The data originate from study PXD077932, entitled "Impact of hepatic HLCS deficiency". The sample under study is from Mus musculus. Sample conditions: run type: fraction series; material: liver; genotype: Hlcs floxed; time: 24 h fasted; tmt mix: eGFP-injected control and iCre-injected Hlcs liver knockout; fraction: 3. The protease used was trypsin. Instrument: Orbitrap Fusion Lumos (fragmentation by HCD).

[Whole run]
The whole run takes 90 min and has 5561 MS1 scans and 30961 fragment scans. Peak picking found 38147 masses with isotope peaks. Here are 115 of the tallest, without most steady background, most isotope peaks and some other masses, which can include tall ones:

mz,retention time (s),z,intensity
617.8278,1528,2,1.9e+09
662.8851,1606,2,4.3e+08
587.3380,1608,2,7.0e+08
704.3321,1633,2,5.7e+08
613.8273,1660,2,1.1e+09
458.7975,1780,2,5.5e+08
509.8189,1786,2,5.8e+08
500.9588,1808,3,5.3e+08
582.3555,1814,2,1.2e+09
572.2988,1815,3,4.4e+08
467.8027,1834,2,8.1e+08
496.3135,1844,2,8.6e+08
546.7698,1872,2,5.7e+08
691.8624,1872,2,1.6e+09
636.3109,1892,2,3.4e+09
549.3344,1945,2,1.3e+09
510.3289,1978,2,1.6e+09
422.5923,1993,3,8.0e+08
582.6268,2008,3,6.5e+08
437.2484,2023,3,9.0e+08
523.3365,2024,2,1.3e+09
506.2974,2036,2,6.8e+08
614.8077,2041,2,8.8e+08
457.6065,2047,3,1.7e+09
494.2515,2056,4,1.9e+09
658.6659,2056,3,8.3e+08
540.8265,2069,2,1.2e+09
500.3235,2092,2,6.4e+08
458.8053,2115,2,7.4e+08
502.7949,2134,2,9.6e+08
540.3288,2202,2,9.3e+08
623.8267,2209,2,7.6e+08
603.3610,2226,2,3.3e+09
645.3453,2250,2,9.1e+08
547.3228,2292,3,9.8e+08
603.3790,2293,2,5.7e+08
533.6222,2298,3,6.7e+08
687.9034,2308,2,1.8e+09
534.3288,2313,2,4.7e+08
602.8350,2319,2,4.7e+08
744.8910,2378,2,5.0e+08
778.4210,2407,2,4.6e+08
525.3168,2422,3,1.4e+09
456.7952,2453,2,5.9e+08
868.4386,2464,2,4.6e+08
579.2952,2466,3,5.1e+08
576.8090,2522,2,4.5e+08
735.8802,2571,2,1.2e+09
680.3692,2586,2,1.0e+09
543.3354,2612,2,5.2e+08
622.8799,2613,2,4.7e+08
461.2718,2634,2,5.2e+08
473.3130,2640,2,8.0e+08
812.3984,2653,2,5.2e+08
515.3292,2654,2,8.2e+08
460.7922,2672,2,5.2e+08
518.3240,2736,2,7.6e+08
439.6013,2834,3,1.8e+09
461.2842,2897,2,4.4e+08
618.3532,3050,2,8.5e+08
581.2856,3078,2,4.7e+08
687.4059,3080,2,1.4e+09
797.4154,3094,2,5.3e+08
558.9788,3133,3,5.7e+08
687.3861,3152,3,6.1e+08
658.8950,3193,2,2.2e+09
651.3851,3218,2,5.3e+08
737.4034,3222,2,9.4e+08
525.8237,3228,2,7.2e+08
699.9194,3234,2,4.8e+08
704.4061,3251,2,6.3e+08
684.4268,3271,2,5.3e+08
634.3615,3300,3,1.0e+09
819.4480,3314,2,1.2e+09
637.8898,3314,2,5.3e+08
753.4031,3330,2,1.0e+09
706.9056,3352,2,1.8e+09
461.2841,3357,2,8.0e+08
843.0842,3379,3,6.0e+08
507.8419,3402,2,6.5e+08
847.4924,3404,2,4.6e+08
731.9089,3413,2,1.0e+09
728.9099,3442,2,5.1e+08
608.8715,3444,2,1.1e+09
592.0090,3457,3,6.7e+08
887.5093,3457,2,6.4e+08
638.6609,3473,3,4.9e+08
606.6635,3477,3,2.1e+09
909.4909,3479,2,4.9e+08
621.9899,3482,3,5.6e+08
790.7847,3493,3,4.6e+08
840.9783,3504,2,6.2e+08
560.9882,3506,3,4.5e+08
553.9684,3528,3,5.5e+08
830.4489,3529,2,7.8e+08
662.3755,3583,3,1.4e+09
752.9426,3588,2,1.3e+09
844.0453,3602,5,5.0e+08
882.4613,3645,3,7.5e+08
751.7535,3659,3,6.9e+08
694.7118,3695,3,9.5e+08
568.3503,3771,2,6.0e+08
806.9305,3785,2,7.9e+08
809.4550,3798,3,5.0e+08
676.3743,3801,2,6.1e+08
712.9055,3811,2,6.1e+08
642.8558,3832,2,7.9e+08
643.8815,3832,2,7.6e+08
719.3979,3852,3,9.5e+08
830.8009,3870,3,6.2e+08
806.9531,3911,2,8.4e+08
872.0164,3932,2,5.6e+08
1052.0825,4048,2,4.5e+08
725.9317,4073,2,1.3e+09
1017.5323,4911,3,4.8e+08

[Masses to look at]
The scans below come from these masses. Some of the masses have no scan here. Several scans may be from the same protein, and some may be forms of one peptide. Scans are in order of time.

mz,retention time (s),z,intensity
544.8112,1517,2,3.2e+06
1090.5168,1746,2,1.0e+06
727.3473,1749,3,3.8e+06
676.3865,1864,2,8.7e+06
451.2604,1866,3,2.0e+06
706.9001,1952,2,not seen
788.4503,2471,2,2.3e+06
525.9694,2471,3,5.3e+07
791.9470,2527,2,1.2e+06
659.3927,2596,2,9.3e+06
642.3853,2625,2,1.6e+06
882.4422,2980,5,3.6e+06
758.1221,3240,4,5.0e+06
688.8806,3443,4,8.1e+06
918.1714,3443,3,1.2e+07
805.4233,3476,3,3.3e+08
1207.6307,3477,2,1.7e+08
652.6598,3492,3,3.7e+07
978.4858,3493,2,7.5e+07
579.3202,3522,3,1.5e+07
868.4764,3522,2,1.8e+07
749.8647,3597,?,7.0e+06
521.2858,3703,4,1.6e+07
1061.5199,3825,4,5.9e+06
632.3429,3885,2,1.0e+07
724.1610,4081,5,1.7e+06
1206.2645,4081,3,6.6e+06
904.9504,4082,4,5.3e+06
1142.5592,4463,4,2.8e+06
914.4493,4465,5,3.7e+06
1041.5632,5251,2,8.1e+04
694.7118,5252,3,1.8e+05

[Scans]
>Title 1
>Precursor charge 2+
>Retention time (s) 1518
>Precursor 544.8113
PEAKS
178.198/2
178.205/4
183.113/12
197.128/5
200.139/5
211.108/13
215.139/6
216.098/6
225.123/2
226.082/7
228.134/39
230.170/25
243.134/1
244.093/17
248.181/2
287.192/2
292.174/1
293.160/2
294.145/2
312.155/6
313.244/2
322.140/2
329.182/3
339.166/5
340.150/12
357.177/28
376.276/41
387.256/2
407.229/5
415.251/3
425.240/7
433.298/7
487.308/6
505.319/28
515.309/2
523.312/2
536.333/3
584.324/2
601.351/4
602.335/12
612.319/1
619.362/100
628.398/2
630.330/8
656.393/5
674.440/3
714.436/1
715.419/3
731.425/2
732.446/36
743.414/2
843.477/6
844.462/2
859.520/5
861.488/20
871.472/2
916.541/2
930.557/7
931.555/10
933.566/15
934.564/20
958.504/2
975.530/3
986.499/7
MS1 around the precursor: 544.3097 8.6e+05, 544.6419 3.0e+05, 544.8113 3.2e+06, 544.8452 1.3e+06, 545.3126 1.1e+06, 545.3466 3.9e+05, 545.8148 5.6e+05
Plausible peptides:
* LNEINEK(+229.16): almost certain, 99%
Source protein: Carbamoyl-phosphate synthase [ammonia], mitochondrial (Cps1, Q8C196)
Assigned peaks: {"a2": 200.14, "b2-17": 211.11, "int(EI-28)": 215.14, "int(NE-28)": 216.10, "int(EI-18)": 225.12, "int(NE-18)": 226.08, "b2": 228.13, "intact tag": 230.17, "int(EI)": 243.13, "int(NE)": 244.09, "a3": 329.18, "b3-18": 339.17, "b3-17": 340.15, "b3": 357.18, "y1": 376.28, "y2-18": 487.31, "y2": 505.32, "y3-18": 601.35, "y3-17": 602.34, "y3": 619.36, "y4-18": 714.44, "y4-17": 715.42, "y4": 732.45, "y5-18": 843.48, "y5-17": 844.46, "y5": 861.49, "y6-17": 958.50, "y6": 975.53}

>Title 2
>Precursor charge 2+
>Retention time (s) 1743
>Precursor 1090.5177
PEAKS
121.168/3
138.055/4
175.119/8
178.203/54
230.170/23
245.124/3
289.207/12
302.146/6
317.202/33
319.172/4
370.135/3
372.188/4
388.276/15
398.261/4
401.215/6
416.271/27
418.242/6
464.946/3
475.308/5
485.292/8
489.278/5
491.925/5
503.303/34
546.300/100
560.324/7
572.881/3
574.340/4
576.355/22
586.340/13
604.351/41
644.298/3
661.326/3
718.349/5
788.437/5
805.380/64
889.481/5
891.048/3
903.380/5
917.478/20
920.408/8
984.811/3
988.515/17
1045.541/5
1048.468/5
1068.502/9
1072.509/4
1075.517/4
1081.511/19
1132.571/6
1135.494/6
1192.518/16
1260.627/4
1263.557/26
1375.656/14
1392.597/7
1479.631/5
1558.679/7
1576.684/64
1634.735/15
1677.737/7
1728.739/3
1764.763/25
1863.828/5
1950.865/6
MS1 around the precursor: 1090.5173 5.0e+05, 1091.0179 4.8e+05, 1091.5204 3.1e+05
Plausible peptides:
* (+229.16)-SVSTPSEAGSQDSGDGAVGSR: almost certain, 99%
Source protein: Cytoplasmic dynein 1 intermediate chain 2 (Dync1i2, O88487)
Assigned peaks: {"y1": 175.12, "intact tag": 230.17, "y2-17": 245.12, "a1": 289.21, "y3-17": 302.15, "b1": 317.20, "y3": 319.17, "a2": 388.28, "b2-18": 398.26, "y4-17": 401.22, "b2": 416.27, "y4": 418.24, "a3": 475.31, "b3-18": 485.29, "y5": 489.28, "b3": 503.30, "y6": 546.30, "a4": 576.36, "b4-18": 586.34, "b4": 604.35, "y7-17": 644.30, "y7": 661.33, "y8": 718.35, "b6": 788.44, "y9": 805.38, "a7": 889.48, "y10-17": 903.38, "b7": 917.48, "y10": 920.41, "b8": 988.52, "b9": 1045.54, "y11": 1048.47, "p-18^2+": 1081.51, "b10": 1132.57, "y12": 1135.49, "y13": 1192.52, "b11": 1260.63, "y14": 1263.56, "b12": 1375.66, "y15": 1392.60, "y16": 1479.63, "y17-18": 1558.68, "y17": 1576.68, "b15": 1634.74, "y18": 1677.74, "y19": 1764.76, "y20": 1863.83}

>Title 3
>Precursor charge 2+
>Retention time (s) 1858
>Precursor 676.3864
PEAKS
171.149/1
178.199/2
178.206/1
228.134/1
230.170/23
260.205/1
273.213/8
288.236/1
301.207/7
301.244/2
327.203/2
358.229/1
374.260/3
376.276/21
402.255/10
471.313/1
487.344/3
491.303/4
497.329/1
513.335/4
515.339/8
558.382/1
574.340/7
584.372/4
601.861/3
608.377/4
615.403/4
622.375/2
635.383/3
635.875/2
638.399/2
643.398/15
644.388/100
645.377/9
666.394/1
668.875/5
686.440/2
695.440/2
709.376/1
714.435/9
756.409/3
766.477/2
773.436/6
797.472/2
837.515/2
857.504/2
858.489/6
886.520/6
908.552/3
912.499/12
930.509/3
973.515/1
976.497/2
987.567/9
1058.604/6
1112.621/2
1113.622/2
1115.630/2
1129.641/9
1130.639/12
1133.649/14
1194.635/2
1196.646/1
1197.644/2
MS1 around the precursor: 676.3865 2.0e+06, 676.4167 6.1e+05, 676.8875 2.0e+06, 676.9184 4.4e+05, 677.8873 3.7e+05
Plausible peptides:
* (+229.16)-ATLQAM(+15.99)DK(+229.16): almost certain, 99%
Source protein: Kynurenine--oxoglutarate transaminase 1 (Kyat1, Q8BTY1)
Assigned peaks: {"intact tag": 230.17, "a1": 273.21, "b1": 301.21, "a2": 374.26, "y1": 376.28, "b2": 402.26, "a3": 487.34, "y2": 491.30, "b3-18": 497.33, "b3": 515.34, "y3-64": 574.34, "a4": 615.40, "b4": 643.40, "p-64^2+": 644.39, "y4-64": 645.38, "a5": 686.44, "y4": 709.38, "b5": 714.44, "y5-64": 773.44, "b6-64": 797.47, "y6-64": 886.52, "b7-64": 912.50, "b7": 976.50, "y7-64": 987.57}

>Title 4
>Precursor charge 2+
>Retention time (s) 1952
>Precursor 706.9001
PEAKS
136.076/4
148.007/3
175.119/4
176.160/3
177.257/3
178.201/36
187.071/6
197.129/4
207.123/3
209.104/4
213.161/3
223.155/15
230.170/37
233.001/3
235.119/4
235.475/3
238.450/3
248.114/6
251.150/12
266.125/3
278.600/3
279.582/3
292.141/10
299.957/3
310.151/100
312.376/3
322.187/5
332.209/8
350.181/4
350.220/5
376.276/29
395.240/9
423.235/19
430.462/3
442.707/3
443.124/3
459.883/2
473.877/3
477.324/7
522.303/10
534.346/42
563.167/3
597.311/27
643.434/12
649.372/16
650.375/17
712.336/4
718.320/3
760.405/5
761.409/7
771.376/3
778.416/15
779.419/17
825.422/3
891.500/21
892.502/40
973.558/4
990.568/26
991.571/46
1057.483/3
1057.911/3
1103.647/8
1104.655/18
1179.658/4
Plausible peptides:
* TAHIVLEDGTK(+229.16): almost certain, 99%
Source protein: Carbamoyl-phosphate synthase [ammonia], mitochondrial (Cps1, Q8C196)
Assigned peaks: {"int(AH)": 209.10, "int(IV)": 213.16, "int(HI-28)": 223.16, "intact tag": 230.17, "int(HI)": 251.15, "b3-18": 292.14, "b3": 310.15, "int(AHI)": 322.19, "int(HIV)": 350.22, "y1": 376.28, "a4": 395.24, "b4": 423.24, "y2": 477.32, "b5": 522.30, "y3": 534.35, "y4": 649.37, "y5-18": 760.41, "y5": 778.42, "y6": 891.50, "y7": 990.57, "y8": 1103.65}

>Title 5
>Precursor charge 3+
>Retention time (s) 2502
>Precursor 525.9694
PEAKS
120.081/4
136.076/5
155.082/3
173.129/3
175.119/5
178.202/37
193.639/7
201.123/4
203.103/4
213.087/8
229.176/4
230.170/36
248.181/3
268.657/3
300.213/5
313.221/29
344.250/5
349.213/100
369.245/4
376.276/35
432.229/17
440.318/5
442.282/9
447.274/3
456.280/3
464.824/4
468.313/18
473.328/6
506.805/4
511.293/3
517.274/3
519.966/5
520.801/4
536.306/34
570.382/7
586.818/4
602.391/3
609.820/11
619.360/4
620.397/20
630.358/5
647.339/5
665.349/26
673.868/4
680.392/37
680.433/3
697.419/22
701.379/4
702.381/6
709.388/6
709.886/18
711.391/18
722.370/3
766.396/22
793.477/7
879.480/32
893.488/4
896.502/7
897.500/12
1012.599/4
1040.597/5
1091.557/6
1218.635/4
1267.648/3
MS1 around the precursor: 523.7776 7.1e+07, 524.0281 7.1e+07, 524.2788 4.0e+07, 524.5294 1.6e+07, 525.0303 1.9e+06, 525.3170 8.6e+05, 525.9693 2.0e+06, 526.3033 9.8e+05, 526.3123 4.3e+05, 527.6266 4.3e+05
Plausible peptides:
* (+229.16)-RVPDITEC(+57.02)K(+229.16): almost certain, 99%
Source protein: NADH dehydrogenase [ubiquinone] 1 beta subcomplex subunit 10 (Ndufb10, Q9DCS9)
Assigned peaks: {"b1^2+": 193.64, "int(PD)": 213.09, "intact tag": 230.17, "y2^2+": 268.66, "b4^2+": 349.21, "y1": 376.28, "b6-18^2+": 447.27, "b6^2+": 456.28, "b2-17": 468.31, "p-18^3+": 519.97, "b7^2+": 520.80, "y2": 536.31, "y8-18^2+": 586.82, "y3-18": 647.34, "y3": 665.35, "b4-17": 680.39, "b4": 697.42, "y4": 766.40, "b5-17": 793.48, "y5": 879.48, "a7": 1012.60, "b7": 1040.60, "y7": 1091.56}

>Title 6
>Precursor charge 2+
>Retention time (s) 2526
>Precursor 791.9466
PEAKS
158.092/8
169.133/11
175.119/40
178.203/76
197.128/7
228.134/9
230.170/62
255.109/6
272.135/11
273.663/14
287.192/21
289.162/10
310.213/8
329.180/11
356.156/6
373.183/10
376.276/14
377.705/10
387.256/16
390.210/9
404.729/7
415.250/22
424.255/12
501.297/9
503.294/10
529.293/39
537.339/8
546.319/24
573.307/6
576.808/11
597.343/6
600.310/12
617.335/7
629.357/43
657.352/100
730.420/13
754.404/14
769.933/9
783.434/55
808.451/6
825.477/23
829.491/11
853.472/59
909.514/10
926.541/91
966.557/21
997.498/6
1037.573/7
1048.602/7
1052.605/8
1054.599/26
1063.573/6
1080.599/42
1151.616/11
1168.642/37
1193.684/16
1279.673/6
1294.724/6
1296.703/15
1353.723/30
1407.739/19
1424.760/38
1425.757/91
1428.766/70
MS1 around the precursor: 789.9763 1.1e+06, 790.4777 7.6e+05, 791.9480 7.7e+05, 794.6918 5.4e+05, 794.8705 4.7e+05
Plausible peptides:
* (+229.16)-GQNQPVLNITNR: almost certain, 99%
Source protein: Carbamoyl-phosphate synthase [ammonia], mitochondrial (Cps1, Q8C196)
Assigned peaks: {"y1-17": 158.09, "int(PV-28)": 169.13, "y1": 175.12, "int(PV)": 197.13, "int(LN)": 228.13, "intact tag": 230.17, "y2-17": 272.14, "b1": 287.19, "y2": 289.16, "int(PVL)": 310.21, "int(NIT)": 329.18, "y3-17": 373.18, "a2": 387.26, "y3": 390.21, "b2": 415.25, "int(PVLN)": 424.26, "a3": 501.30, "y4": 503.29, "b3": 529.29, "int(PVLNI)": 537.34, "y5-17": 600.31, "y5": 617.34, "a4": 629.36, "b4": 657.35, "y6": 730.42, "b5": 754.40, "p-17^2+": 783.43, "a6": 825.48, "y7": 829.49, "b6": 853.47, "y8-17": 909.51, "y8": 926.54, "b7": 966.56, "y9-17": 1037.57, "a8": 1052.61, "y9": 1054.60, "b8-17": 1063.57, "b8": 1080.60, "y10-17": 1151.62, "y10": 1168.64, "b9": 1193.68, "y11-17": 1279.67, "b10": 1294.72, "y11": 1296.70}

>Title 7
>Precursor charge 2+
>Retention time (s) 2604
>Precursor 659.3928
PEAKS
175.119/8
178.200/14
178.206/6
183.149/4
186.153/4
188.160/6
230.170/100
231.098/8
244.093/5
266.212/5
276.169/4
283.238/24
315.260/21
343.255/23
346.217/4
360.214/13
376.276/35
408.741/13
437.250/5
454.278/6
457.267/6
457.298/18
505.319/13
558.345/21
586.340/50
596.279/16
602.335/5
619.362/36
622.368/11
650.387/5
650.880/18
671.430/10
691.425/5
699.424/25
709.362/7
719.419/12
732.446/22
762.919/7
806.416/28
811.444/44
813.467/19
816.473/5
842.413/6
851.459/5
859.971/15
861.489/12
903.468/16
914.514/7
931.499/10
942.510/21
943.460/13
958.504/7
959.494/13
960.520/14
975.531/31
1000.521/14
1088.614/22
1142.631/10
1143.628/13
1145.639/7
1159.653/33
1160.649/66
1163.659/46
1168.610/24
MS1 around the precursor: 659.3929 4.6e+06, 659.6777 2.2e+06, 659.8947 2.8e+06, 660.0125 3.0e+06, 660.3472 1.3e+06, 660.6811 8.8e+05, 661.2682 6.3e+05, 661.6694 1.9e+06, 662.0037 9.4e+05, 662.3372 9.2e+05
Against scan 1, the neutral mass is about 229.16 Da heavier. The peaks in common include that scan's y1, y2, y3, y4, y5 and y6. Moved by the same mass: scan 1's b2 to 457.30, b3 to 586.34.
Plausible peptides:
* (+229.16)-LNEINEK(+229.16): almost certain, 99%
Source protein: Carbamoyl-phosphate synthase [ammonia], mitochondrial (Cps1, Q8C196)
Assigned peaks: {"intact tag": 230.17, "a1": 315.26, "b1": 343.26, "y1": 376.28, "b2": 457.30, "y2": 505.32, "a3": 558.35, "b3": 586.34, "y3-17": 602.34, "y3": 619.36, "p-18^2+": 650.39, "p-17^2+": 650.88, "a4": 671.43, "b4": 699.42, "y4": 732.45, "b5": 813.47, "y5": 861.49, "a6": 914.51, "b6": 942.51, "y6-17": 958.50, "y6": 975.53}

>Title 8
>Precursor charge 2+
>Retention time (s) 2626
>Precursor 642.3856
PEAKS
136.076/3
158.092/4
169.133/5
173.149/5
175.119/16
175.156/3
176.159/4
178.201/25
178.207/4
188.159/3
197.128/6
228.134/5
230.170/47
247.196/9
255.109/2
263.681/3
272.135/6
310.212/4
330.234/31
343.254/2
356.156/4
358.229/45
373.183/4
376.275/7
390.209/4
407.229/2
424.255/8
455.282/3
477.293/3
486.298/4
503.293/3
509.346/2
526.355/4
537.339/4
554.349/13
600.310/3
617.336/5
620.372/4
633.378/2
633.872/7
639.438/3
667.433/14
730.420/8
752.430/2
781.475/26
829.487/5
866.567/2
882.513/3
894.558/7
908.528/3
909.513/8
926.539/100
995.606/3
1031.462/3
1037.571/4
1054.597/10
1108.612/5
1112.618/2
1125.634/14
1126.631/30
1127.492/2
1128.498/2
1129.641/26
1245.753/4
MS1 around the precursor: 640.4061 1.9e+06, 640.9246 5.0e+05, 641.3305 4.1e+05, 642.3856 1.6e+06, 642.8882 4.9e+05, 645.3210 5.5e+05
Relative to scan 6, the neutral mass is about 299.12 Da lighter. The peaks in common include scan 6's y1, y3, y4, y5, y6, y7 and y8. Moved by the same mass: scan 6's b4 to 358.23 (b1 here), b5 to 455.28 (b2 here), b6 to 554.35 (b3 here), b7 to 667.43 (b4 here), b8 to 781.48 (b5 here).
Plausible peptides:
* (+229.16)-QPVLNITNR: almost certain, 99%
Source protein: Carbamoyl-phosphate synthase [ammonia], mitochondrial (Cps1, Q8C196)
Assigned peaks: {"y1-17": 158.09, "int(PV-28)": 169.13, "y1": 175.12, "int(PV)": 197.13, "int(LN)": 228.13, "intact tag": 230.17, "y2-17": 272.14, "int(PVL)": 310.21, "a1": 330.23, "b1": 358.23, "y3-17": 373.18, "y3": 390.21, "int(PVLN)": 424.26, "b2": 455.28, "y4": 503.29, "a3": 526.36, "int(PVLNI)": 537.34, "b3": 554.35, "y5-17": 600.31, "y5": 617.34, "p-18^2+": 633.38, "p-17^2+": 633.87, "a4": 639.44, "b4": 667.43, "y6": 730.42, "b5": 781.48, "y7": 829.49, "a6": 866.57, "b6": 894.56, "y8-18": 908.53, "y8-17": 909.51, "y8": 926.54, "b7": 995.61}

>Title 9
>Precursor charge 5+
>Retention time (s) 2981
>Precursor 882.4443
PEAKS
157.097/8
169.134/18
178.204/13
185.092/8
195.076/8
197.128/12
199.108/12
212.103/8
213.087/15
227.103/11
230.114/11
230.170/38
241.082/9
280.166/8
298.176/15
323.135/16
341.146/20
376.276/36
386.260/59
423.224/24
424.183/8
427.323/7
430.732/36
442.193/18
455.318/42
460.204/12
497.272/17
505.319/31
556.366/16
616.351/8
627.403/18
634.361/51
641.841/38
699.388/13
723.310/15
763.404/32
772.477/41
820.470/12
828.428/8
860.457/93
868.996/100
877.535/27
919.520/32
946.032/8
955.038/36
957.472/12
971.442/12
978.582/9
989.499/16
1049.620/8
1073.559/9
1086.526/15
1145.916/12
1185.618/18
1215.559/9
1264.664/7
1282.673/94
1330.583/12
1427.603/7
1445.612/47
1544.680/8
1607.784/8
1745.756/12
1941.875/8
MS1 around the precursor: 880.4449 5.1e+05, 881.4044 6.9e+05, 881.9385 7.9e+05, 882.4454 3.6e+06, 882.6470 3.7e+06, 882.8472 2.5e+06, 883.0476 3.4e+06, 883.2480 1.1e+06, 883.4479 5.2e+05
Plausible peptides:
* ETQTPVTAQPK(+229.16)EDEEEEDDVATPK(+229.16)PPVEPEEEK(+229.16): highly likely, 90%
Source protein: Cytoplasmic dynein 1 intermediate chain 2 (Dync1i2, O88487)
Assigned peaks: {"int(PV-28)": 169.13, "int(PV)": 197.13, "int(TP)": 199.11, "int(TQ-18)": 212.10, "b2-18": 213.09, "int(EP)": 227.10, "int(TQ)": 230.11, "intact tag": 230.17, "int(TPV-18)": 280.17, "int(TPV)": 298.18, "b3-18": 341.15, "y1": 376.28, "int(PPVE)": 423.22, "int(PK(+229.16)-28)": 427.32, "y5^2+": 430.73, "b4-18": 442.19, "int(PK(+229.16))": 455.32, "b4": 460.20, "int(PVTAQ)": 497.27, "y2": 505.32, "int(TPK(+229.16))": 556.37, "y3-18": 616.35, "int(ATPK(+229.16))": 627.40, "y3": 634.36, "y9^2+": 641.84, "int(PK(+229.16)ED)": 699.39, "y4": 763.40, "y10^2+": 820.47, "int(PK(+229.16)EDE)": 828.43, "y5": 860.46, "y11^2+": 869.00, "int(PK(+229.16)PPVE)": 877.54, "y12^2+": 919.52, "y13-18^2+": 946.03, "y13^2+": 955.04, "int(PK(+229.16)EDEE)": 957.47, "y6": 989.50, "y8": 1185.62, "y9-18": 1264.66, "y9": 1282.67}

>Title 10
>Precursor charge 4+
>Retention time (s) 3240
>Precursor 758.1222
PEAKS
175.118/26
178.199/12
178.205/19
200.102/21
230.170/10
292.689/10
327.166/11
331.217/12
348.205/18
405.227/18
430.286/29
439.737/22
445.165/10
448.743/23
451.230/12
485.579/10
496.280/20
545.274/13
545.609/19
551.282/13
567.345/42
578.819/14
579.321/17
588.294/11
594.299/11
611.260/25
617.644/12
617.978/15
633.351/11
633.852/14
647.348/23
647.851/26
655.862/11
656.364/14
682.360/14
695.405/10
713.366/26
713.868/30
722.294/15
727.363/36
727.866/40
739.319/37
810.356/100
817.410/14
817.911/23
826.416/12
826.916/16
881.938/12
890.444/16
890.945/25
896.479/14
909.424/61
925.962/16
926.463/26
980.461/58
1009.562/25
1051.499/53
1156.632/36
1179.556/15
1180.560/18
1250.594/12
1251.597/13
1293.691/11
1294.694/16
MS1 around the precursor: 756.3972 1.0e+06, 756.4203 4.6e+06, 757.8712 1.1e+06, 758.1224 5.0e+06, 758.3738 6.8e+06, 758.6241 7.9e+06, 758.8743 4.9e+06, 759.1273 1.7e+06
Plausible peptides:
* (+229.16)-TVHQNSIFHC(+57.02)PTQAQAAVAQC(+57.02)FER: almost certain, 99%
Source protein: Kynurenine--oxoglutarate transaminase 1 (Kyat1, Q8BTY1)
Assigned peaks: {"y1": 175.12, "int(QA)": 200.10, "intact tag": 230.17, "int(PTQ)": 327.17, "b1": 331.22, "b4^2+": 348.21, "b5^2+": 405.23, "b2": 430.29, "b6-18^2+": 439.74, "int(FHC(+57.02))": 445.17, "b6^2+": 448.74, "y3": 451.23, "b7-18^2+": 496.28, "b12^3+": 551.28, "b3": 567.35, "b8^2+": 578.82, "b8^2+ M+1": 579.32, "y4": 611.26, "b14^3+": 617.64, "b14^3+ M+1": 617.98, "b9^2+": 647.35, "b9^2+ M+1": 647.85, "b4": 695.41, "y5-17": 722.29, "b10^2+": 727.36, "b10^2+ M+1": 727.87, "y5": 739.32, "y6": 810.36, "b12-18^2+": 817.41, "b12-18^2+ M+1": 817.91, "b12^2+": 826.42, "b12^2+ M+1": 826.92, "b13-17^2+": 881.94, "b13^2+": 890.44, "b13^2+ M+1": 890.95, "b6": 896.48, "y7": 909.42, "b14^2+": 925.96, "b14^2+ M+1": 926.46, "y8": 980.46, "b7": 1009.56, "y9": 1051.50, "b8": 1156.63, "y10": 1179.56, "y10 M+1": 1180.56, "y11": 1250.59, "y11 M+1": 1251.60, "b9": 1293.69, "b9 M+1": 1294.69}

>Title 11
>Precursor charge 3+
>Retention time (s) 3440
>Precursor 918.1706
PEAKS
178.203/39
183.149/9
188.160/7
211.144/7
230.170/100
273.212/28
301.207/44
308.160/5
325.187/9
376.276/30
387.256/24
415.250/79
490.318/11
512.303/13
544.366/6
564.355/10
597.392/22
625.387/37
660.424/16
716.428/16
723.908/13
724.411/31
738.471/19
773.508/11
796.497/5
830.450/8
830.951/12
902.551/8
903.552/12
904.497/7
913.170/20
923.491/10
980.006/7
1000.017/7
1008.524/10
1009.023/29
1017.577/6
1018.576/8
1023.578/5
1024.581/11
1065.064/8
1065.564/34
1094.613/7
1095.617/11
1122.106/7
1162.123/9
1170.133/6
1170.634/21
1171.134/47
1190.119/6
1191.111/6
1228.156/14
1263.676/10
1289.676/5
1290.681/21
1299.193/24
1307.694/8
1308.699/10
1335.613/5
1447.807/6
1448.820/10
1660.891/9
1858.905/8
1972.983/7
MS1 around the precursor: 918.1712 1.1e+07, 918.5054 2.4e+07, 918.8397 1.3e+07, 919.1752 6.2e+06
Plausible peptides:
* (+229.16)-ANPIIGNGGAPDTTARDELGLNK(+229.16): almost certain, 99%
Source protein: Carbamoyl-phosphate synthase [ammonia], mitochondrial (Cps1, Q8C196)
Assigned peaks: {"intact tag": 230.17, "a1": 273.21, "b1": 301.21, "int(NPI)": 325.19, "y1": 376.28, "y5^2+": 387.26, "b2": 415.25, "y2": 490.32, "b3": 512.30, "a4": 597.39, "b4": 625.39, "y4": 660.42, "y11^2+": 723.91, "b5": 738.47, "y5": 773.51, "y6": 902.55, "y7": 1017.58, "b9": 1023.58, "b10": 1094.61, "b12-17": 1289.68}

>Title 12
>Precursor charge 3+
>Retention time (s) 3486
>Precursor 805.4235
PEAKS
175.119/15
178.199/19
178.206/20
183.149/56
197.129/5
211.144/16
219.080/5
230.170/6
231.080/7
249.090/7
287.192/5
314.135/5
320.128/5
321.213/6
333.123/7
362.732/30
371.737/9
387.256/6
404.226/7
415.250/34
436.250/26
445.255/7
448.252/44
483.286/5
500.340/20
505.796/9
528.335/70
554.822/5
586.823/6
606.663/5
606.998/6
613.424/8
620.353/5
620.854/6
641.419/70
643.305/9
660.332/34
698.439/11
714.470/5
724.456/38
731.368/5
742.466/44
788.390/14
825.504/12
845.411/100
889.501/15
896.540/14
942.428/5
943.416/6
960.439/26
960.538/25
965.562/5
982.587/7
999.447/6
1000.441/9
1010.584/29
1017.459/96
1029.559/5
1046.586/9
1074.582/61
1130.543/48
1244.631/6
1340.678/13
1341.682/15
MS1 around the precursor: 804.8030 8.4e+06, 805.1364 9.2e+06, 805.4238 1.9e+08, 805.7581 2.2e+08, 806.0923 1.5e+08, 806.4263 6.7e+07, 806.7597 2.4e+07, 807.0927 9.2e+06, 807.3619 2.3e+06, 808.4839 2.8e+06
Plausible peptides:
* (+229.16)-GQILTM(+15.99)ANPIIGN(+0.98)GGAPDTTAR: almost certain, 99%
Source protein: Carbamoyl-phosphate synthase [ammonia], mitochondrial (Cps1, Q8C196)
Assigned peaks: {"y1": 175.12, "int(PI-28)": 183.15, "int(PI)": 211.14, "int(M(+15.99)A)": 219.08, "intact tag": 230.17, "int(TM(+15.99)-18)": 231.08, "int(TM(+15.99))": 249.09, "b1": 287.19, "int(PDT)": 314.14, "int(TM(+15.99)A)": 320.13, "int(M(+15.99)AN)": 333.12, "a2": 387.26, "b2": 415.25, "y4": 448.25, "a3": 500.34, "b3": 528.34, "a4": 613.42, "b4": 641.42, "y6-17": 643.31, "y6": 660.33, "a5": 714.47, "b5-18": 724.46, "y7": 731.37, "b5": 742.47, "y8": 788.39, "b6-64": 825.50, "y9": 845.41, "b6": 889.50, "b7-64": 896.54, "y10-18": 942.43, "y10-17": 943.42, "y10": 960.44, "b7": 960.54, "y11-18": 999.45, "y11-17": 1000.44, "b8-64": 1010.58, "y11": 1017.46, "a8": 1046.59, "b8": 1074.58, "y12": 1130.54, "y14": 1340.68, "y14 M+1": 1341.68}

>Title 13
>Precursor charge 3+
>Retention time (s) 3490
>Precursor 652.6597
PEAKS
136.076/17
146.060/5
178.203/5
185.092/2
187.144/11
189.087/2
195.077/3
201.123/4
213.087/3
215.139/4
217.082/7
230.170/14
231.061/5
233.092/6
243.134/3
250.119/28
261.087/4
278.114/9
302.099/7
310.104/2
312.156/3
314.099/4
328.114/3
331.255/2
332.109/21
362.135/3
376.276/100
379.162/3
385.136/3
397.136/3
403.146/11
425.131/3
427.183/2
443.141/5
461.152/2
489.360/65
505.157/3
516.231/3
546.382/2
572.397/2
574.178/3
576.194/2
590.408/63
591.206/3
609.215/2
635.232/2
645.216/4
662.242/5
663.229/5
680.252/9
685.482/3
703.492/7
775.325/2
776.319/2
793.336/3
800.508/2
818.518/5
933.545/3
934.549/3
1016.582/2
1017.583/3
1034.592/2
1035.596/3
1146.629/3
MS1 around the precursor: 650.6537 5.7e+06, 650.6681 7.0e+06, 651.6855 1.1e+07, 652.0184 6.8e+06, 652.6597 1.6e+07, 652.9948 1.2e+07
Plausible peptides:
* NYTDDAIETDDLTIK(+229.16): almost certain, 99%
Source protein: Proteasome subunit alpha type-7 (Psma7, Q9Z2U0)
Assigned peaks: {"immonium Y": 136.08, "int(LT-28)": 187.14, "int(TD-28)": 189.09, "int(LT)": 215.14, "int(TD)": 217.08, "intact tag": 230.17, "int(DD)": 231.06, "int(IE)": 243.13, "a2": 250.12, "b2-17": 261.09, "b2": 278.11, "int(DDA)": 302.10, "int(TDD-18)": 314.10, "int(TDD)": 332.11, "b3-17": 362.14, "y1": 376.28, "b3": 379.16, "int(TDDA)": 403.15, "int(ETDD)": 461.15, "y2": 489.36, "y3-18": 572.40, "y3": 590.41, "b5-18": 591.21, "b5": 609.22, "b6-18": 662.24, "b6-17": 663.23, "b6": 680.25, "y4-18": 685.48, "y4": 703.49, "b7-18": 775.33, "b7": 793.34, "y5-18": 800.51, "y5": 818.52, "y6": 933.55, "y6 M+1": 934.55, "y7-18": 1016.58, "y7-18 M+1": 1017.58, "y7": 1034.59, "y7 M+1": 1035.60}

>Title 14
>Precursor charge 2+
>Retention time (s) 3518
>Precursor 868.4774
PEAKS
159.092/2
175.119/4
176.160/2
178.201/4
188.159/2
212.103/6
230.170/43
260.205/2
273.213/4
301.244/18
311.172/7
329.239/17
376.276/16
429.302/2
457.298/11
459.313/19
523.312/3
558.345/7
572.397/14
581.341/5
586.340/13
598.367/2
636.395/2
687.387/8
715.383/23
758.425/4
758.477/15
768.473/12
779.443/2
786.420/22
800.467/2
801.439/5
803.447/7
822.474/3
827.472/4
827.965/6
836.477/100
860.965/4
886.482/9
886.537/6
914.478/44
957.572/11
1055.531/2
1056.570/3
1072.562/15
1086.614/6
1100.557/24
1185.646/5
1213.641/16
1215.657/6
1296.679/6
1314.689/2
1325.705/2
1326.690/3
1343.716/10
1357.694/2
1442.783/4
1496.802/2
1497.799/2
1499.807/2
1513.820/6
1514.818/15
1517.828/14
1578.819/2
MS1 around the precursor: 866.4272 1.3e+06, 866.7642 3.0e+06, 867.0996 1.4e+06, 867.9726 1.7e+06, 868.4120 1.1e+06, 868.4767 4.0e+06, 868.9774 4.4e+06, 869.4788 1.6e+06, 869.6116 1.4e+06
Plausible peptides:
* (+229.16)-VQEEAQWLM(+15.99)K(+229.16): almost certain, 99%
Source protein: Cytochrome P450 2C40 (Cyp2c40, P56657)
Assigned peaks: {"immonium W": 159.09, "intact tag": 230.17, "a1": 301.24, "b1": 329.24, "y1": 376.28, "a2": 429.30, "b2": 457.30, "y2-64": 459.31, "y2": 523.31, "a3": 558.35, "y3-64": 572.40, "b3": 586.34, "y3": 636.40, "a4": 687.39, "b4": 715.38, "a5": 758.43, "y4-64": 758.48, "b5": 786.42, "y4": 822.47, "p-64^2+": 836.48, "a6": 886.48, "y5-64": 886.54, "b6": 914.48, "y6-64": 957.57, "a7": 1072.56, "y7-64": 1086.61, "b7": 1100.56, "a8": 1185.65, "b8": 1213.64, "y8-64": 1215.66, "b9-64": 1296.68, "y9-64": 1343.72}

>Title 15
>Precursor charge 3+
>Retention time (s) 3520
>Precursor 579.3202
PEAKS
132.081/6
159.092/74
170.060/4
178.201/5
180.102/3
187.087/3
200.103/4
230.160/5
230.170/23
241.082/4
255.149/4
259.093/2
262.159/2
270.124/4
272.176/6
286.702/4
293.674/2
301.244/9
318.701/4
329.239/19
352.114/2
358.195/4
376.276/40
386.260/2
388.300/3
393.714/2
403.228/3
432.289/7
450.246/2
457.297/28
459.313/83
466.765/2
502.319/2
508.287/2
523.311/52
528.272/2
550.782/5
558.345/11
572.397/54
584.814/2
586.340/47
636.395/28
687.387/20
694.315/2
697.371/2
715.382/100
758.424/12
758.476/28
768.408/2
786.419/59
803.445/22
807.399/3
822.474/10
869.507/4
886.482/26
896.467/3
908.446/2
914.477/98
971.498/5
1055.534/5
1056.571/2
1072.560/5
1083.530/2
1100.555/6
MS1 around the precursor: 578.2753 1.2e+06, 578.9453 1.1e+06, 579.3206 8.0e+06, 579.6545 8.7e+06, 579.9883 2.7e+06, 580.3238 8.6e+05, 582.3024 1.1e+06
The same neutral mass as scan 14, in a different charge state and at about the same time. Shared peaks include scan 14's b4, b5, b6, b7, y1, y2, y3 and y4.
Plausible peptides:
* (+229.16)-VQEEAQWLM(+15.99)K(+229.16): almost certain, 99%
Source protein: Cytochrome P450 2C40 (Cyp2c40, P56657)
Assigned peaks: {"immonium W": 159.09, "int(AQ)": 200.10, "y2-64^2+": 230.16, "intact tag": 230.17, "int(EE-18)": 241.08, "int(EE)": 259.09, "y2^2+": 262.16, "y3-64^2+": 286.70, "a1": 301.24, "y3^2+": 318.70, "b1": 329.24, "y1": 376.28, "y4-17^2+": 403.23, "b2": 457.30, "y2-64": 459.31, "y2": 523.31, "a3": 558.35, "y3-64": 572.40, "b3": 586.34, "y3": 636.40, "a4": 687.39, "b4-18": 697.37, "b4": 715.38, "a5": 758.42, "y4-64": 758.48, "b5-18": 768.41, "b5": 786.42, "y4": 822.47, "a6": 886.48, "b6-18": 896.47, "b6": 914.48, "a7": 1072.56, "b7-17": 1083.53, "b7": 1100.56}

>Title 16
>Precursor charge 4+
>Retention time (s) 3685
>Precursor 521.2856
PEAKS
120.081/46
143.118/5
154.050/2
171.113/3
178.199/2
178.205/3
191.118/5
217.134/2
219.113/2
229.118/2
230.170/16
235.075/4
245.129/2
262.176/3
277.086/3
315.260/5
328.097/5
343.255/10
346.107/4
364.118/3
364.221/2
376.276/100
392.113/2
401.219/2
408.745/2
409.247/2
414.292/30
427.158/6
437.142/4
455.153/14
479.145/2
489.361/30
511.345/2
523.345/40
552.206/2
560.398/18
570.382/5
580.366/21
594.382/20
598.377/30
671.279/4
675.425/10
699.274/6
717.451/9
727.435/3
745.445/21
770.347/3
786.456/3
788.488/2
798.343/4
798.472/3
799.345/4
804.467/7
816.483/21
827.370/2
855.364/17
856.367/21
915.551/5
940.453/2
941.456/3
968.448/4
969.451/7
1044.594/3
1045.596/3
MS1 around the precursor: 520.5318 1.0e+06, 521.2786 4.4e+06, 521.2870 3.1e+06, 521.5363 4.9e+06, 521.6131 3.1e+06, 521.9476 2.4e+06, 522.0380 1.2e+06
Plausible peptides:
* (+229.16)-IAPSFAVESM(+15.99)EDALK(+229.16): almost certain, 99%
Source protein: Carbamoyl-phosphate synthase [ammonia], mitochondrial (Cps1, Q8C196)
Assigned peaks: {"immonium F": 120.08, "int(AV-28)": 143.12, "int(AV)": 171.11, "int(FA-28)": 191.12, "int(FA)": 219.11, "int(VE)": 229.12, "intact tag": 230.17, "int(SM(+15.99))": 235.08, "int(M(+15.99)E)": 277.09, "a1": 315.26, "b1": 343.26, "int(ESM(+15.99)-18)": 346.11, "int(ESM(+15.99))": 364.12, "y1": 376.28, "int(M(+15.99)ED)": 392.11, "b2": 414.29, "int(SM(+15.99)ED)": 479.15, "y2": 489.36, "b3": 511.35, "y3": 560.40, "a4": 570.38, "b4-18": 580.37, "b4": 598.38, "y4": 675.43, "a5": 717.45, "b5-18": 727.44, "b5": 745.45, "y5-18": 786.46, "a6": 788.49, "b6-18": 798.47, "y5": 804.47, "b6": 816.48, "b7": 915.55, "b8": 1044.59, "b8 M+1": 1045.60}

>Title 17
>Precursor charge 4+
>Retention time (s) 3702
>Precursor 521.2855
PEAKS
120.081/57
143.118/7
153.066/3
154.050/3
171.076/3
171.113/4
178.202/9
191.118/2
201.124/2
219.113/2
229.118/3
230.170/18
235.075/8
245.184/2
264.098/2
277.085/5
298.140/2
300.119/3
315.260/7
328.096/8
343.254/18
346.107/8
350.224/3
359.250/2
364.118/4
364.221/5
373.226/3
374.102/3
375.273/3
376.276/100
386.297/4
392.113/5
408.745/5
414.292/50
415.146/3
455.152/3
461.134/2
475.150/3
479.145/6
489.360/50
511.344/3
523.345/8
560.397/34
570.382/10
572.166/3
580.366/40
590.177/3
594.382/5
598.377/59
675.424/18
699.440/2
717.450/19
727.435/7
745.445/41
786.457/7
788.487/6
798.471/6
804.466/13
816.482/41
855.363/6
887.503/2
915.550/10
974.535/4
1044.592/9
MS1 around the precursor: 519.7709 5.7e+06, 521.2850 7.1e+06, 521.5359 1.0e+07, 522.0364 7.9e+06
The same precursor as scan 16 and at about the same time. Shared peaks include scan 16's b6, b7, b8, y1, y2, y3, y4 and y5.
Plausible peptides:
* (+229.16)-IAPSFAVESM(+15.99)EDALK(+229.16): almost certain, 99%
Source protein: Carbamoyl-phosphate synthase [ammonia], mitochondrial (Cps1, Q8C196)
Assigned peaks: {"immonium F": 120.08, "int(AV-28)": 143.12, "int(AV)": 171.11, "int(FA-28)": 191.12, "int(VE-28)": 201.12, "int(FA)": 219.11, "int(VE)": 229.12, "intact tag": 230.17, "int(SM(+15.99))": 235.08, "y2^2+": 245.18, "int(M(+15.99)E)": 277.09, "a1": 315.26, "b1": 343.25, "int(ESM(+15.99)-18)": 346.11, "y1-17": 359.25, "int(ESM(+15.99))": 364.12, "int(M(+15.99)ED-18)": 374.10, "y1": 376.28, "a2": 386.30, "int(M(+15.99)ED)": 392.11, "b2": 414.29, "int(SM(+15.99)ED)": 479.15, "y2": 489.36, "b3": 511.34, "y3": 560.40, "a4": 570.38, "b4-18": 580.37, "b4": 598.38, "y4": 675.42, "a5": 717.45, "b5-18": 727.44, "b5": 745.45, "y5-18": 786.46, "a6": 788.49, "b6-18": 798.47, "y5": 804.47, "b6": 816.48, "y6-64": 887.50, "b7": 915.55, "y7-64": 974.54, "b8": 1044.59}

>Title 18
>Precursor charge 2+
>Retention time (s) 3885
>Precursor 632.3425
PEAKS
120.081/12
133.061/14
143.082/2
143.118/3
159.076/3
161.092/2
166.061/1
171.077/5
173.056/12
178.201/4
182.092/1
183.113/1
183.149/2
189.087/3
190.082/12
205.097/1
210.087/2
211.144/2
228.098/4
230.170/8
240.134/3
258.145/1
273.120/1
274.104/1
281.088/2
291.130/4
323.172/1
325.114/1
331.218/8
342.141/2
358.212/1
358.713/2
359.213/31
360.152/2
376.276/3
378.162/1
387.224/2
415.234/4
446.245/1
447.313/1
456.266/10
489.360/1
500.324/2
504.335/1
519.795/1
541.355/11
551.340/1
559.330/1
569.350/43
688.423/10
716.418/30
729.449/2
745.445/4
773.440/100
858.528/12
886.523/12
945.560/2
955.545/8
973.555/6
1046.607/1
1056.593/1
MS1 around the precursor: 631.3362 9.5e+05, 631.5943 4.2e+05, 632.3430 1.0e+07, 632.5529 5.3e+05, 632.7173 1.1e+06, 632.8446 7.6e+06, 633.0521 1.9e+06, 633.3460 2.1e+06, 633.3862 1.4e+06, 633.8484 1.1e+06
Plausible peptides:
* (+229.16)-EPLFGISTGN: almost certain, 99%
Source protein: Carbamoyl-phosphate synthase [ammonia], mitochondrial (Cps1, Q8C196)
Assigned peaks: {"immonium F": 120.08, "y1": 133.06, "int(TG)": 159.08, "int(ST-28)": 161.09, "int(ST-18)": 171.08, "y2-17": 173.06, "int(PL-28)": 183.15, "int(ST)": 189.09, "y2": 190.08, "int(FG)": 205.10, "int(PL)": 211.14, "intact tag": 230.17, "int(GIS-18)": 240.13, "int(GIS)": 258.15, "y3-18": 273.12, "y3-17": 274.10, "y3": 291.13, "a1": 331.22, "int(PLF)": 358.21, "b1": 359.21, "y4-18": 360.15, "y4": 378.16, "int(PLFG)": 415.23, "b2": 456.27, "a3": 541.36, "b3-18": 551.34, "b3": 569.35, "a4": 688.42, "b4": 716.42, "a5": 745.45, "b5": 773.44, "a6": 858.53, "b6": 886.52, "a7": 945.56, "b7-18": 955.55, "b7": 973.56, "b8-18": 1056.59}

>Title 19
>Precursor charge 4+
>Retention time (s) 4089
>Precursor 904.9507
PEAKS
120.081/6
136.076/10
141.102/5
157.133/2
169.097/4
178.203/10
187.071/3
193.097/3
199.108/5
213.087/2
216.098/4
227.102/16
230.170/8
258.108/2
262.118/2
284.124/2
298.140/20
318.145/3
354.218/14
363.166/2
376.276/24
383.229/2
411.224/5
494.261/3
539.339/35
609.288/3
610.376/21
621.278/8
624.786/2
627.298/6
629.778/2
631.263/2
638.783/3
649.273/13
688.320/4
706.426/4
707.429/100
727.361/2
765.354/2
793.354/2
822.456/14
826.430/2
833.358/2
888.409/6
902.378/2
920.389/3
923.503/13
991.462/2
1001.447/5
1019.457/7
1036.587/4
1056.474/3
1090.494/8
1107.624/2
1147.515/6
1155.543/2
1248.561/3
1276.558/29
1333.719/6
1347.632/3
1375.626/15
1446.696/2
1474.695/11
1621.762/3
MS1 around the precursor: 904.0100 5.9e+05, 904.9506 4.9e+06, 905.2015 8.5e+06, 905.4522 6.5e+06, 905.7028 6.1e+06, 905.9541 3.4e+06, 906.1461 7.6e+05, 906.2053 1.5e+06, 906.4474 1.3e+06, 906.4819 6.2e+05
Plausible peptides:
* GYSFGHPSSVAGEVVFNTGLGGYPEALTDPAYK(+229.16): almost certain, 99%
Source protein: Carbamoyl-phosphate synthase [ammonia], mitochondrial (Cps1, Q8C196)
Assigned peaks: {"immonium F": 120.08, "immonium Y": 136.08, "int(PA-28)": 141.10, "int(PA)": 169.10, "int(GE)": 187.07, "a2": 193.10, "int(PE-28)": 199.11, "int(DP)": 213.09, "int(NT)": 216.10, "int(PE)": 227.10, "intact tag": 230.17, "int(AGE)": 258.11, "int(FN)": 262.12, "int(DPA)": 284.12, "int(PEA)": 298.14, "int(GYP)": 318.15, "y4^2+": 354.22, "int(FNT)": 363.17, "y1": 376.28, "int(PEAL)": 411.22, "y2": 539.34, "y3": 610.38, "a6": 621.28, "int(PEALTD)": 627.30, "b13-18^2+": 629.78, "b6-18": 631.26, "b13^2+": 638.78, "b6": 649.27, "b14^2+": 688.32, "y4": 707.43, "y5": 822.46, "b8": 833.36, "b9-18": 902.38, "b9": 920.39, "y6": 923.50, "a10": 991.46, "b10-18": 1001.45, "b10": 1019.46, "y7": 1036.59, "b11": 1090.49, "y8": 1107.62, "b12": 1147.52, "a13": 1248.56, "b13": 1276.56, "y10": 1333.72, "b27^2+": 1347.63, "b14": 1375.63, "a15": 1446.70, "b15": 1474.70, "b16": 1621.76}

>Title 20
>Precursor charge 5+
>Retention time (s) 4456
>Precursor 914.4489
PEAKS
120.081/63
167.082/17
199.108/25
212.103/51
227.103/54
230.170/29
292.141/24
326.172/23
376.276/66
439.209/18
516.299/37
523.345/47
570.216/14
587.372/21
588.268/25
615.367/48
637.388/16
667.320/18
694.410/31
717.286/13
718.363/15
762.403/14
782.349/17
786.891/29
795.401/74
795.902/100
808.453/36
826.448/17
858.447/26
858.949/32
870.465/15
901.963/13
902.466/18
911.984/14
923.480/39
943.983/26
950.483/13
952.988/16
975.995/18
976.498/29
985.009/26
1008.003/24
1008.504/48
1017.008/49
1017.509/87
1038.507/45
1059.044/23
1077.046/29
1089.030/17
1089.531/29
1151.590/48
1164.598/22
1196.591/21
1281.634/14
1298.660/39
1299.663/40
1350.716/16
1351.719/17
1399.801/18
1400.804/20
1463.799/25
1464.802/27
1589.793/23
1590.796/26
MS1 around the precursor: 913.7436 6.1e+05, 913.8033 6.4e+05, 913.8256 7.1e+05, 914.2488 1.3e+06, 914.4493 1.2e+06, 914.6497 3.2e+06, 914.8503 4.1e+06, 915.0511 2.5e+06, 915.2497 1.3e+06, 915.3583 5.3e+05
Plausible peptides:
* (+229.16)-GTQVM(+15.99)TSLTSVLHDSTEFPNPEVFDPGHFLDDNGNFK(+229.16) picked at isotope +1: highly likely, 95%
* (+229.16)-GTQVM(+15.99)TSLTSVLHDSTEFPN(+0.98)PEVFDPGHFLDDNGNFK(+229.16): less likely, 5%
Source protein: Cytochrome P450 2C40 (Cyp2c40, P56657)
Assigned peaks (first sequence): {"immonium F": 120.08, "int(PE-28)": 199.11, "int(PN)": 212.10, "int(PE)": 227.10, "intact tag": 230.17, "int(PGH)": 292.14, "int(PEV)": 326.17, "y1": 376.28, "int(PGHF)": 439.21, "b3": 516.30, "y2": 523.35, "a4": 587.37, "int(PEVFD)": 588.27, "b4": 615.37, "y3": 637.39, "int(PGHFLD)": 667.32, "y4": 694.41, "y10^2+": 718.36, "b5": 762.40, "y12-17^2+": 786.89, "y12^2+": 795.40, "y12^2+ M+1": 795.90, "y5": 808.45, "b14^2+": 858.45, "b14^2+ M+1": 858.95, "b15^2+": 901.96, "b15^2+ M+1": 902.47, "y6": 923.48, "b7": 950.48, "b17-18^2+": 1008.00, "b17-17^2+": 1008.50, "b17^2+": 1017.01, "b17^2+ M+1": 1017.51, "y7": 1038.51, "y17^2+": 1089.03, "y17^2+ M+1": 1089.53, "y8": 1151.59, "y9-17": 1281.63, "y9": 1298.66, "y9 M+1": 1299.66, "b11": 1350.72, "b11 M+1": 1351.72, "b12-64": 1399.80, "b12-64 M+1": 1400.80, "b12": 1463.80, "b12 M+1": 1464.80, "y12": 1589.79, "y12 M+1": 1590.80}

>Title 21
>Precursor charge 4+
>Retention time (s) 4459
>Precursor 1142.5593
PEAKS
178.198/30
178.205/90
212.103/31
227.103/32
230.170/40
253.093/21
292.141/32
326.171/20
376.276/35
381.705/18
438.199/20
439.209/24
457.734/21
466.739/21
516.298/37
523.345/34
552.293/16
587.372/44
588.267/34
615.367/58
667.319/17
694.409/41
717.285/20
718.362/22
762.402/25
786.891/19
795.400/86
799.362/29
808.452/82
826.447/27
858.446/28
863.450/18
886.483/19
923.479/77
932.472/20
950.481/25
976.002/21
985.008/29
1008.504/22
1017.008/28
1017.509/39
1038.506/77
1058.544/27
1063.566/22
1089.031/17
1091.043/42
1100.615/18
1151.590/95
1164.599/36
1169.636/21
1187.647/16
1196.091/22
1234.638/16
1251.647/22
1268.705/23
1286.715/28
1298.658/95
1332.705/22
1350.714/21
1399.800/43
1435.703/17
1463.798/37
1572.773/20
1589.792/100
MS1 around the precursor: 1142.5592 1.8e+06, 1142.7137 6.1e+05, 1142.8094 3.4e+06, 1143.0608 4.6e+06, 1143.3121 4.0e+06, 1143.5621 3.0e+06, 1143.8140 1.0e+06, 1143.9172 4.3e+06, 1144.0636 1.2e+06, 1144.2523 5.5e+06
Plausible peptides:
* (+229.16)-GTQVM(+15.99)TSLTSVLHDSTEFPNPEVFDPGHFLDDNGNFK(+229.16): almost certain, 99%
Source protein: Cytochrome P450 2C40 (Cyp2c40, P56657)
Assigned peaks: {"int(PN)": 212.10, "int(PE)": 227.10, "intact tag": 230.17, "int(HD)": 253.09, "int(PGH)": 292.14, "int(PEV)": 326.17, "y1": 376.28, "int(PNPE)": 438.20, "int(PGHF)": 439.21, "b3": 516.30, "y2": 523.35, "int(PGHFL)": 552.29, "a4": 587.37, "int(PEVFD)": 588.27, "b4": 615.37, "int(PGHFLD)": 667.32, "y4": 694.41, "y10^2+": 718.36, "b5": 762.40, "y12-17^2+": 786.89, "y12^2+": 795.40, "y5": 808.45, "b14^2+": 858.45, "b6": 863.45, "b7-64": 886.48, "y6": 923.48, "b7-18": 932.47, "b7": 950.48, "b17^2+": 1017.01, "b17^2+ M+1": 1017.51, "y7": 1038.51, "b8": 1063.57, "y17^2+": 1089.03, "b9-64": 1100.62, "y8": 1151.59, "b10-64": 1187.65, "b20^2+": 1196.09, "b10": 1251.65, "b11-64": 1286.72, "y9": 1298.66, "b11-18": 1332.71, "b11": 1350.71, "b12-64": 1399.80, "b12": 1463.80, "y12-17": 1572.77, "y12": 1589.79}

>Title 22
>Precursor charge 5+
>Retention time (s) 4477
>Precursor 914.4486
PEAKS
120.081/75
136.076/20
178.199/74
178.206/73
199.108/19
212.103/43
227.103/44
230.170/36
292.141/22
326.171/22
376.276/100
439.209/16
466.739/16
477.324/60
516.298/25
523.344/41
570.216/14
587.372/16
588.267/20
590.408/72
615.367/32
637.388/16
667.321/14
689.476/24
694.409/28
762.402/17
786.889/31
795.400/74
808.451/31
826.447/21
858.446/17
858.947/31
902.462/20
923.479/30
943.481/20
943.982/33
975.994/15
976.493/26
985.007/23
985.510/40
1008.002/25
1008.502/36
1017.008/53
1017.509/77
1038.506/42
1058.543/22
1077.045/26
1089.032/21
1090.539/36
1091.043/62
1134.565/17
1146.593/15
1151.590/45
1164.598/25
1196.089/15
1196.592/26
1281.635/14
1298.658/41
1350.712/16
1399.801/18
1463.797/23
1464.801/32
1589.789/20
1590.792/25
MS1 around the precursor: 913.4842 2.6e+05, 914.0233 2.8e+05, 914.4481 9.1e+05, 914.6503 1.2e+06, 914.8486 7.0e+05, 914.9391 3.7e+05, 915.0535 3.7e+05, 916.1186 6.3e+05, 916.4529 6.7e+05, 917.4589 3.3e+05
Plausible peptides:
* (+229.16)-GTQVM(+15.99)TSLTSVLHDSTEFPNPEVFDPGHFLDDNGNFK(+229.16) picked at isotope +1: almost certain, 98%
Source protein: Cytochrome P450 2C40 (Cyp2c40, P56657)
Assigned peaks: {"immonium F": 120.08, "int(PE-28)": 199.11, "int(PN)": 212.10, "int(PE)": 227.10, "intact tag": 230.17, "int(PGH)": 292.14, "int(PEV)": 326.17, "y1": 376.28, "int(PGHF)": 439.21, "b3": 516.30, "y2": 523.34, "a4": 587.37, "int(PEVFD)": 588.27, "b4": 615.37, "y3": 637.39, "int(PGHFLD)": 667.32, "y4": 694.41, "b5": 762.40, "y12-17^2+": 786.89, "y12^2+": 795.40, "y5": 808.45, "b14^2+": 858.45, "b14^2+ M+1": 858.95, "y6": 923.48, "b16-18^2+": 943.48, "b16-18^2+ M+1": 943.98, "b17-18^2+": 1008.00, "b17-17^2+": 1008.50, "b17^2+": 1017.01, "b17^2+ M+1": 1017.51, "y7": 1038.51, "y17^2+": 1089.03, "b18^2+": 1090.54, "b18^2+ M+1": 1091.04, "y8-17": 1134.57, "b9-18": 1146.59, "y8": 1151.59, "b20^2+": 1196.09, "b20^2+ M+1": 1196.59, "y9-17": 1281.64, "y9": 1298.66, "b11": 1350.71, "b12-64": 1399.80, "b12": 1463.80, "b12 M+1": 1464.80, "y12": 1589.79, "y12 M+1": 1590.79}

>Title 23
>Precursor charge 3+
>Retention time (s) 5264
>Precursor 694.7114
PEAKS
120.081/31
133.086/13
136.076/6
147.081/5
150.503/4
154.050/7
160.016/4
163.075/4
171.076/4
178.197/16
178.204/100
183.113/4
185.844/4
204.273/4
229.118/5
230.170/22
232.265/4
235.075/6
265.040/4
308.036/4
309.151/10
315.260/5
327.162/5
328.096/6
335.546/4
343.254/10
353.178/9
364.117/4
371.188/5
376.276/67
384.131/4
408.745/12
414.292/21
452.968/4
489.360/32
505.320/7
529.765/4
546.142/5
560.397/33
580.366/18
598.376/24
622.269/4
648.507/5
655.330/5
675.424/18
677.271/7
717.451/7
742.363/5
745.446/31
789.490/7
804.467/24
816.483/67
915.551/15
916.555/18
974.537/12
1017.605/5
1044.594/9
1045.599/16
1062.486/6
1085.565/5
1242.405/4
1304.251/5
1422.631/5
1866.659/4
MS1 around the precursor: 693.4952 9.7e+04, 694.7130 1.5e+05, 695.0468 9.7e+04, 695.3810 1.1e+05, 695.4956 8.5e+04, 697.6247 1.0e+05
Same neutral mass as scan 17, at another charge, but 26 min later. Recurring here: scan 17's b6, b7, b8, y1, y2, y3, y4 and y5.
Plausible peptides:
* (+229.16)-IAPSFAVESM(+15.99)EDALK(+229.16): almost certain, 99%
Source protein: Carbamoyl-phosphate synthase [ammonia], mitochondrial (Cps1, Q8C196)
Assigned peaks: {"immonium F": 120.08, "int(VE)": 229.12, "intact tag": 230.17, "int(SM(+15.99))": 235.08, "a1": 315.26, "b1": 343.25, "int(ESM(+15.99))": 364.12, "y1": 376.28, "b2": 414.29, "y2": 489.36, "y3": 560.40, "b4-18": 580.37, "b4": 598.38, "y4": 675.42, "a5": 717.45, "b5": 745.45, "y5": 804.47, "b6": 816.48, "b7": 915.55, "y7-64": 974.54, "b8": 1044.59}

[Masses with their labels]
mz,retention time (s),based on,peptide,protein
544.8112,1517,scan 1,LNEINEK(+229.16),Cps1
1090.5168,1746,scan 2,(+229.16)-SVSTPSEAGSQDSGDGAVGSR,Dync1i2
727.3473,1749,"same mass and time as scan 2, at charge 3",(+229.16)-SVSTPSEAGSQDSGDGAVGSR,Dync1i2
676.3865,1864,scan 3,(+229.16)-ATLQAM(+15.99)DK(+229.16),Kyat1
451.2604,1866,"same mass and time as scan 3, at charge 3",(+229.16)-ATLQAM(+15.99)DK(+229.16),Kyat1
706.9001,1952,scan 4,TAHIVLEDGTK(+229.16),Cps1
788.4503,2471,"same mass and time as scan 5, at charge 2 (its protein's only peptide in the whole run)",(+229.16)-RVPDITEC(+57.02)K(+229.16),Ndufb10 (rests on one peptide)
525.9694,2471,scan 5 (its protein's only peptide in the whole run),(+229.16)-RVPDITEC(+57.02)K(+229.16),Ndufb10 (rests on one peptide)
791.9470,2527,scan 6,(+229.16)-GQNQPVLNITNR,Cps1
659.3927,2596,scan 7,(+229.16)-LNEINEK(+229.16),Cps1
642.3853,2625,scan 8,(+229.16)-QPVLNITNR,Cps1
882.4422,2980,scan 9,ETQTPVTAQPK(+229.16)EDEEEEDDVATPK(+229.16)PPVEPEEEK(+229.16),Dync1i2
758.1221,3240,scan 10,(+229.16)-TVHQNSIFHC(+57.02)PTQAQAAVAQC(+57.02)FER,Kyat1
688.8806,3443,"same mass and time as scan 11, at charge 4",(+229.16)-ANPIIGNGGAPDTTARDELGLNK(+229.16),Cps1
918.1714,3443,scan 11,(+229.16)-ANPIIGNGGAPDTTARDELGLNK(+229.16),Cps1
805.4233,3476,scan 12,(+229.16)-GQILTM(+15.99)ANPIIGN(+0.98)GGAPDTTAR,Cps1
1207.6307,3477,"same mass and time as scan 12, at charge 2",(+229.16)-GQILTM(+15.99)ANPIIGN(+0.98)GGAPDTTAR,Cps1
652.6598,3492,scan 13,NYTDDAIETDDLTIK(+229.16),Psma7
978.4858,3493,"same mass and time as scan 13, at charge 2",NYTDDAIETDDLTIK(+229.16),Psma7
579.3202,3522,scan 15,(+229.16)-VQEEAQWLM(+15.99)K(+229.16),Cyp2c40
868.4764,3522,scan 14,(+229.16)-VQEEAQWLM(+15.99)K(+229.16),Cyp2c40
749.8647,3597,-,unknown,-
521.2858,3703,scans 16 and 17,(+229.16)-IAPSFAVESM(+15.99)EDALK(+229.16),Cps1
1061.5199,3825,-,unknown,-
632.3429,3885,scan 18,(+229.16)-EPLFGISTGN,Cps1
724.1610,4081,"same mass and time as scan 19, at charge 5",GYSFGHPSSVAGEVVFNTGLGGYPEALTDPAYK(+229.16),Cps1
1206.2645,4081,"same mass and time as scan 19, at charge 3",GYSFGHPSSVAGEVVFNTGLGGYPEALTDPAYK(+229.16),Cps1
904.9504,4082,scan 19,GYSFGHPSSVAGEVVFNTGLGGYPEALTDPAYK(+229.16),Cps1
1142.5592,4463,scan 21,(+229.16)-GTQVM(+15.99)TSLTSVLHDSTEFPNPEVFDPGHFLDDNGNFK(+229.16),Cyp2c40
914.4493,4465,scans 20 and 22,(+229.16)-GTQVM(+15.99)TSLTSVLHDSTEFPNPEVFDPGHFLDDNGNFK(+229.16) picked at isotope +1,Cyp2c40
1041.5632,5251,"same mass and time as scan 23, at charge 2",(+229.16)-IAPSFAVESM(+15.99)EDALK(+229.16),Cps1
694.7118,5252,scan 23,(+229.16)-IAPSFAVESM(+15.99)EDALK(+229.16),Cps1

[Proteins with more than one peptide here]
- Scans 1, 4, 6, 7, 8, 11, 12, 16, 17, 18, 19 and 23: 9 peptides of Carbamoyl-phosphate synthase [ammonia], mitochondrial (Cps1, Q8C196). These scans cover residues 45-55, 58-119, 288-297, 317-328 and 554-575 of its 1500 residues.
- Scans 2 and 9: 2 peptides of Cytoplasmic dynein 1 intermediate chain 2 (Dync1i2, O88487). These scans cover residues 86-106 and 133-165 of its 612 residues.
- Scans 3 and 10: 2 peptides of Kynurenine--oxoglutarate transaminase 1 (Kyat1, Q8BTY1). These scans cover residues 271-294 and 406-413 of its 424 residues.
- Scans 14, 15, 20, 21 and 22: 2 peptides of Cytochrome P450 2C40 (Cyp2c40, P56657). These scans cover residues 145-154 and 384-420 of its 491 residues.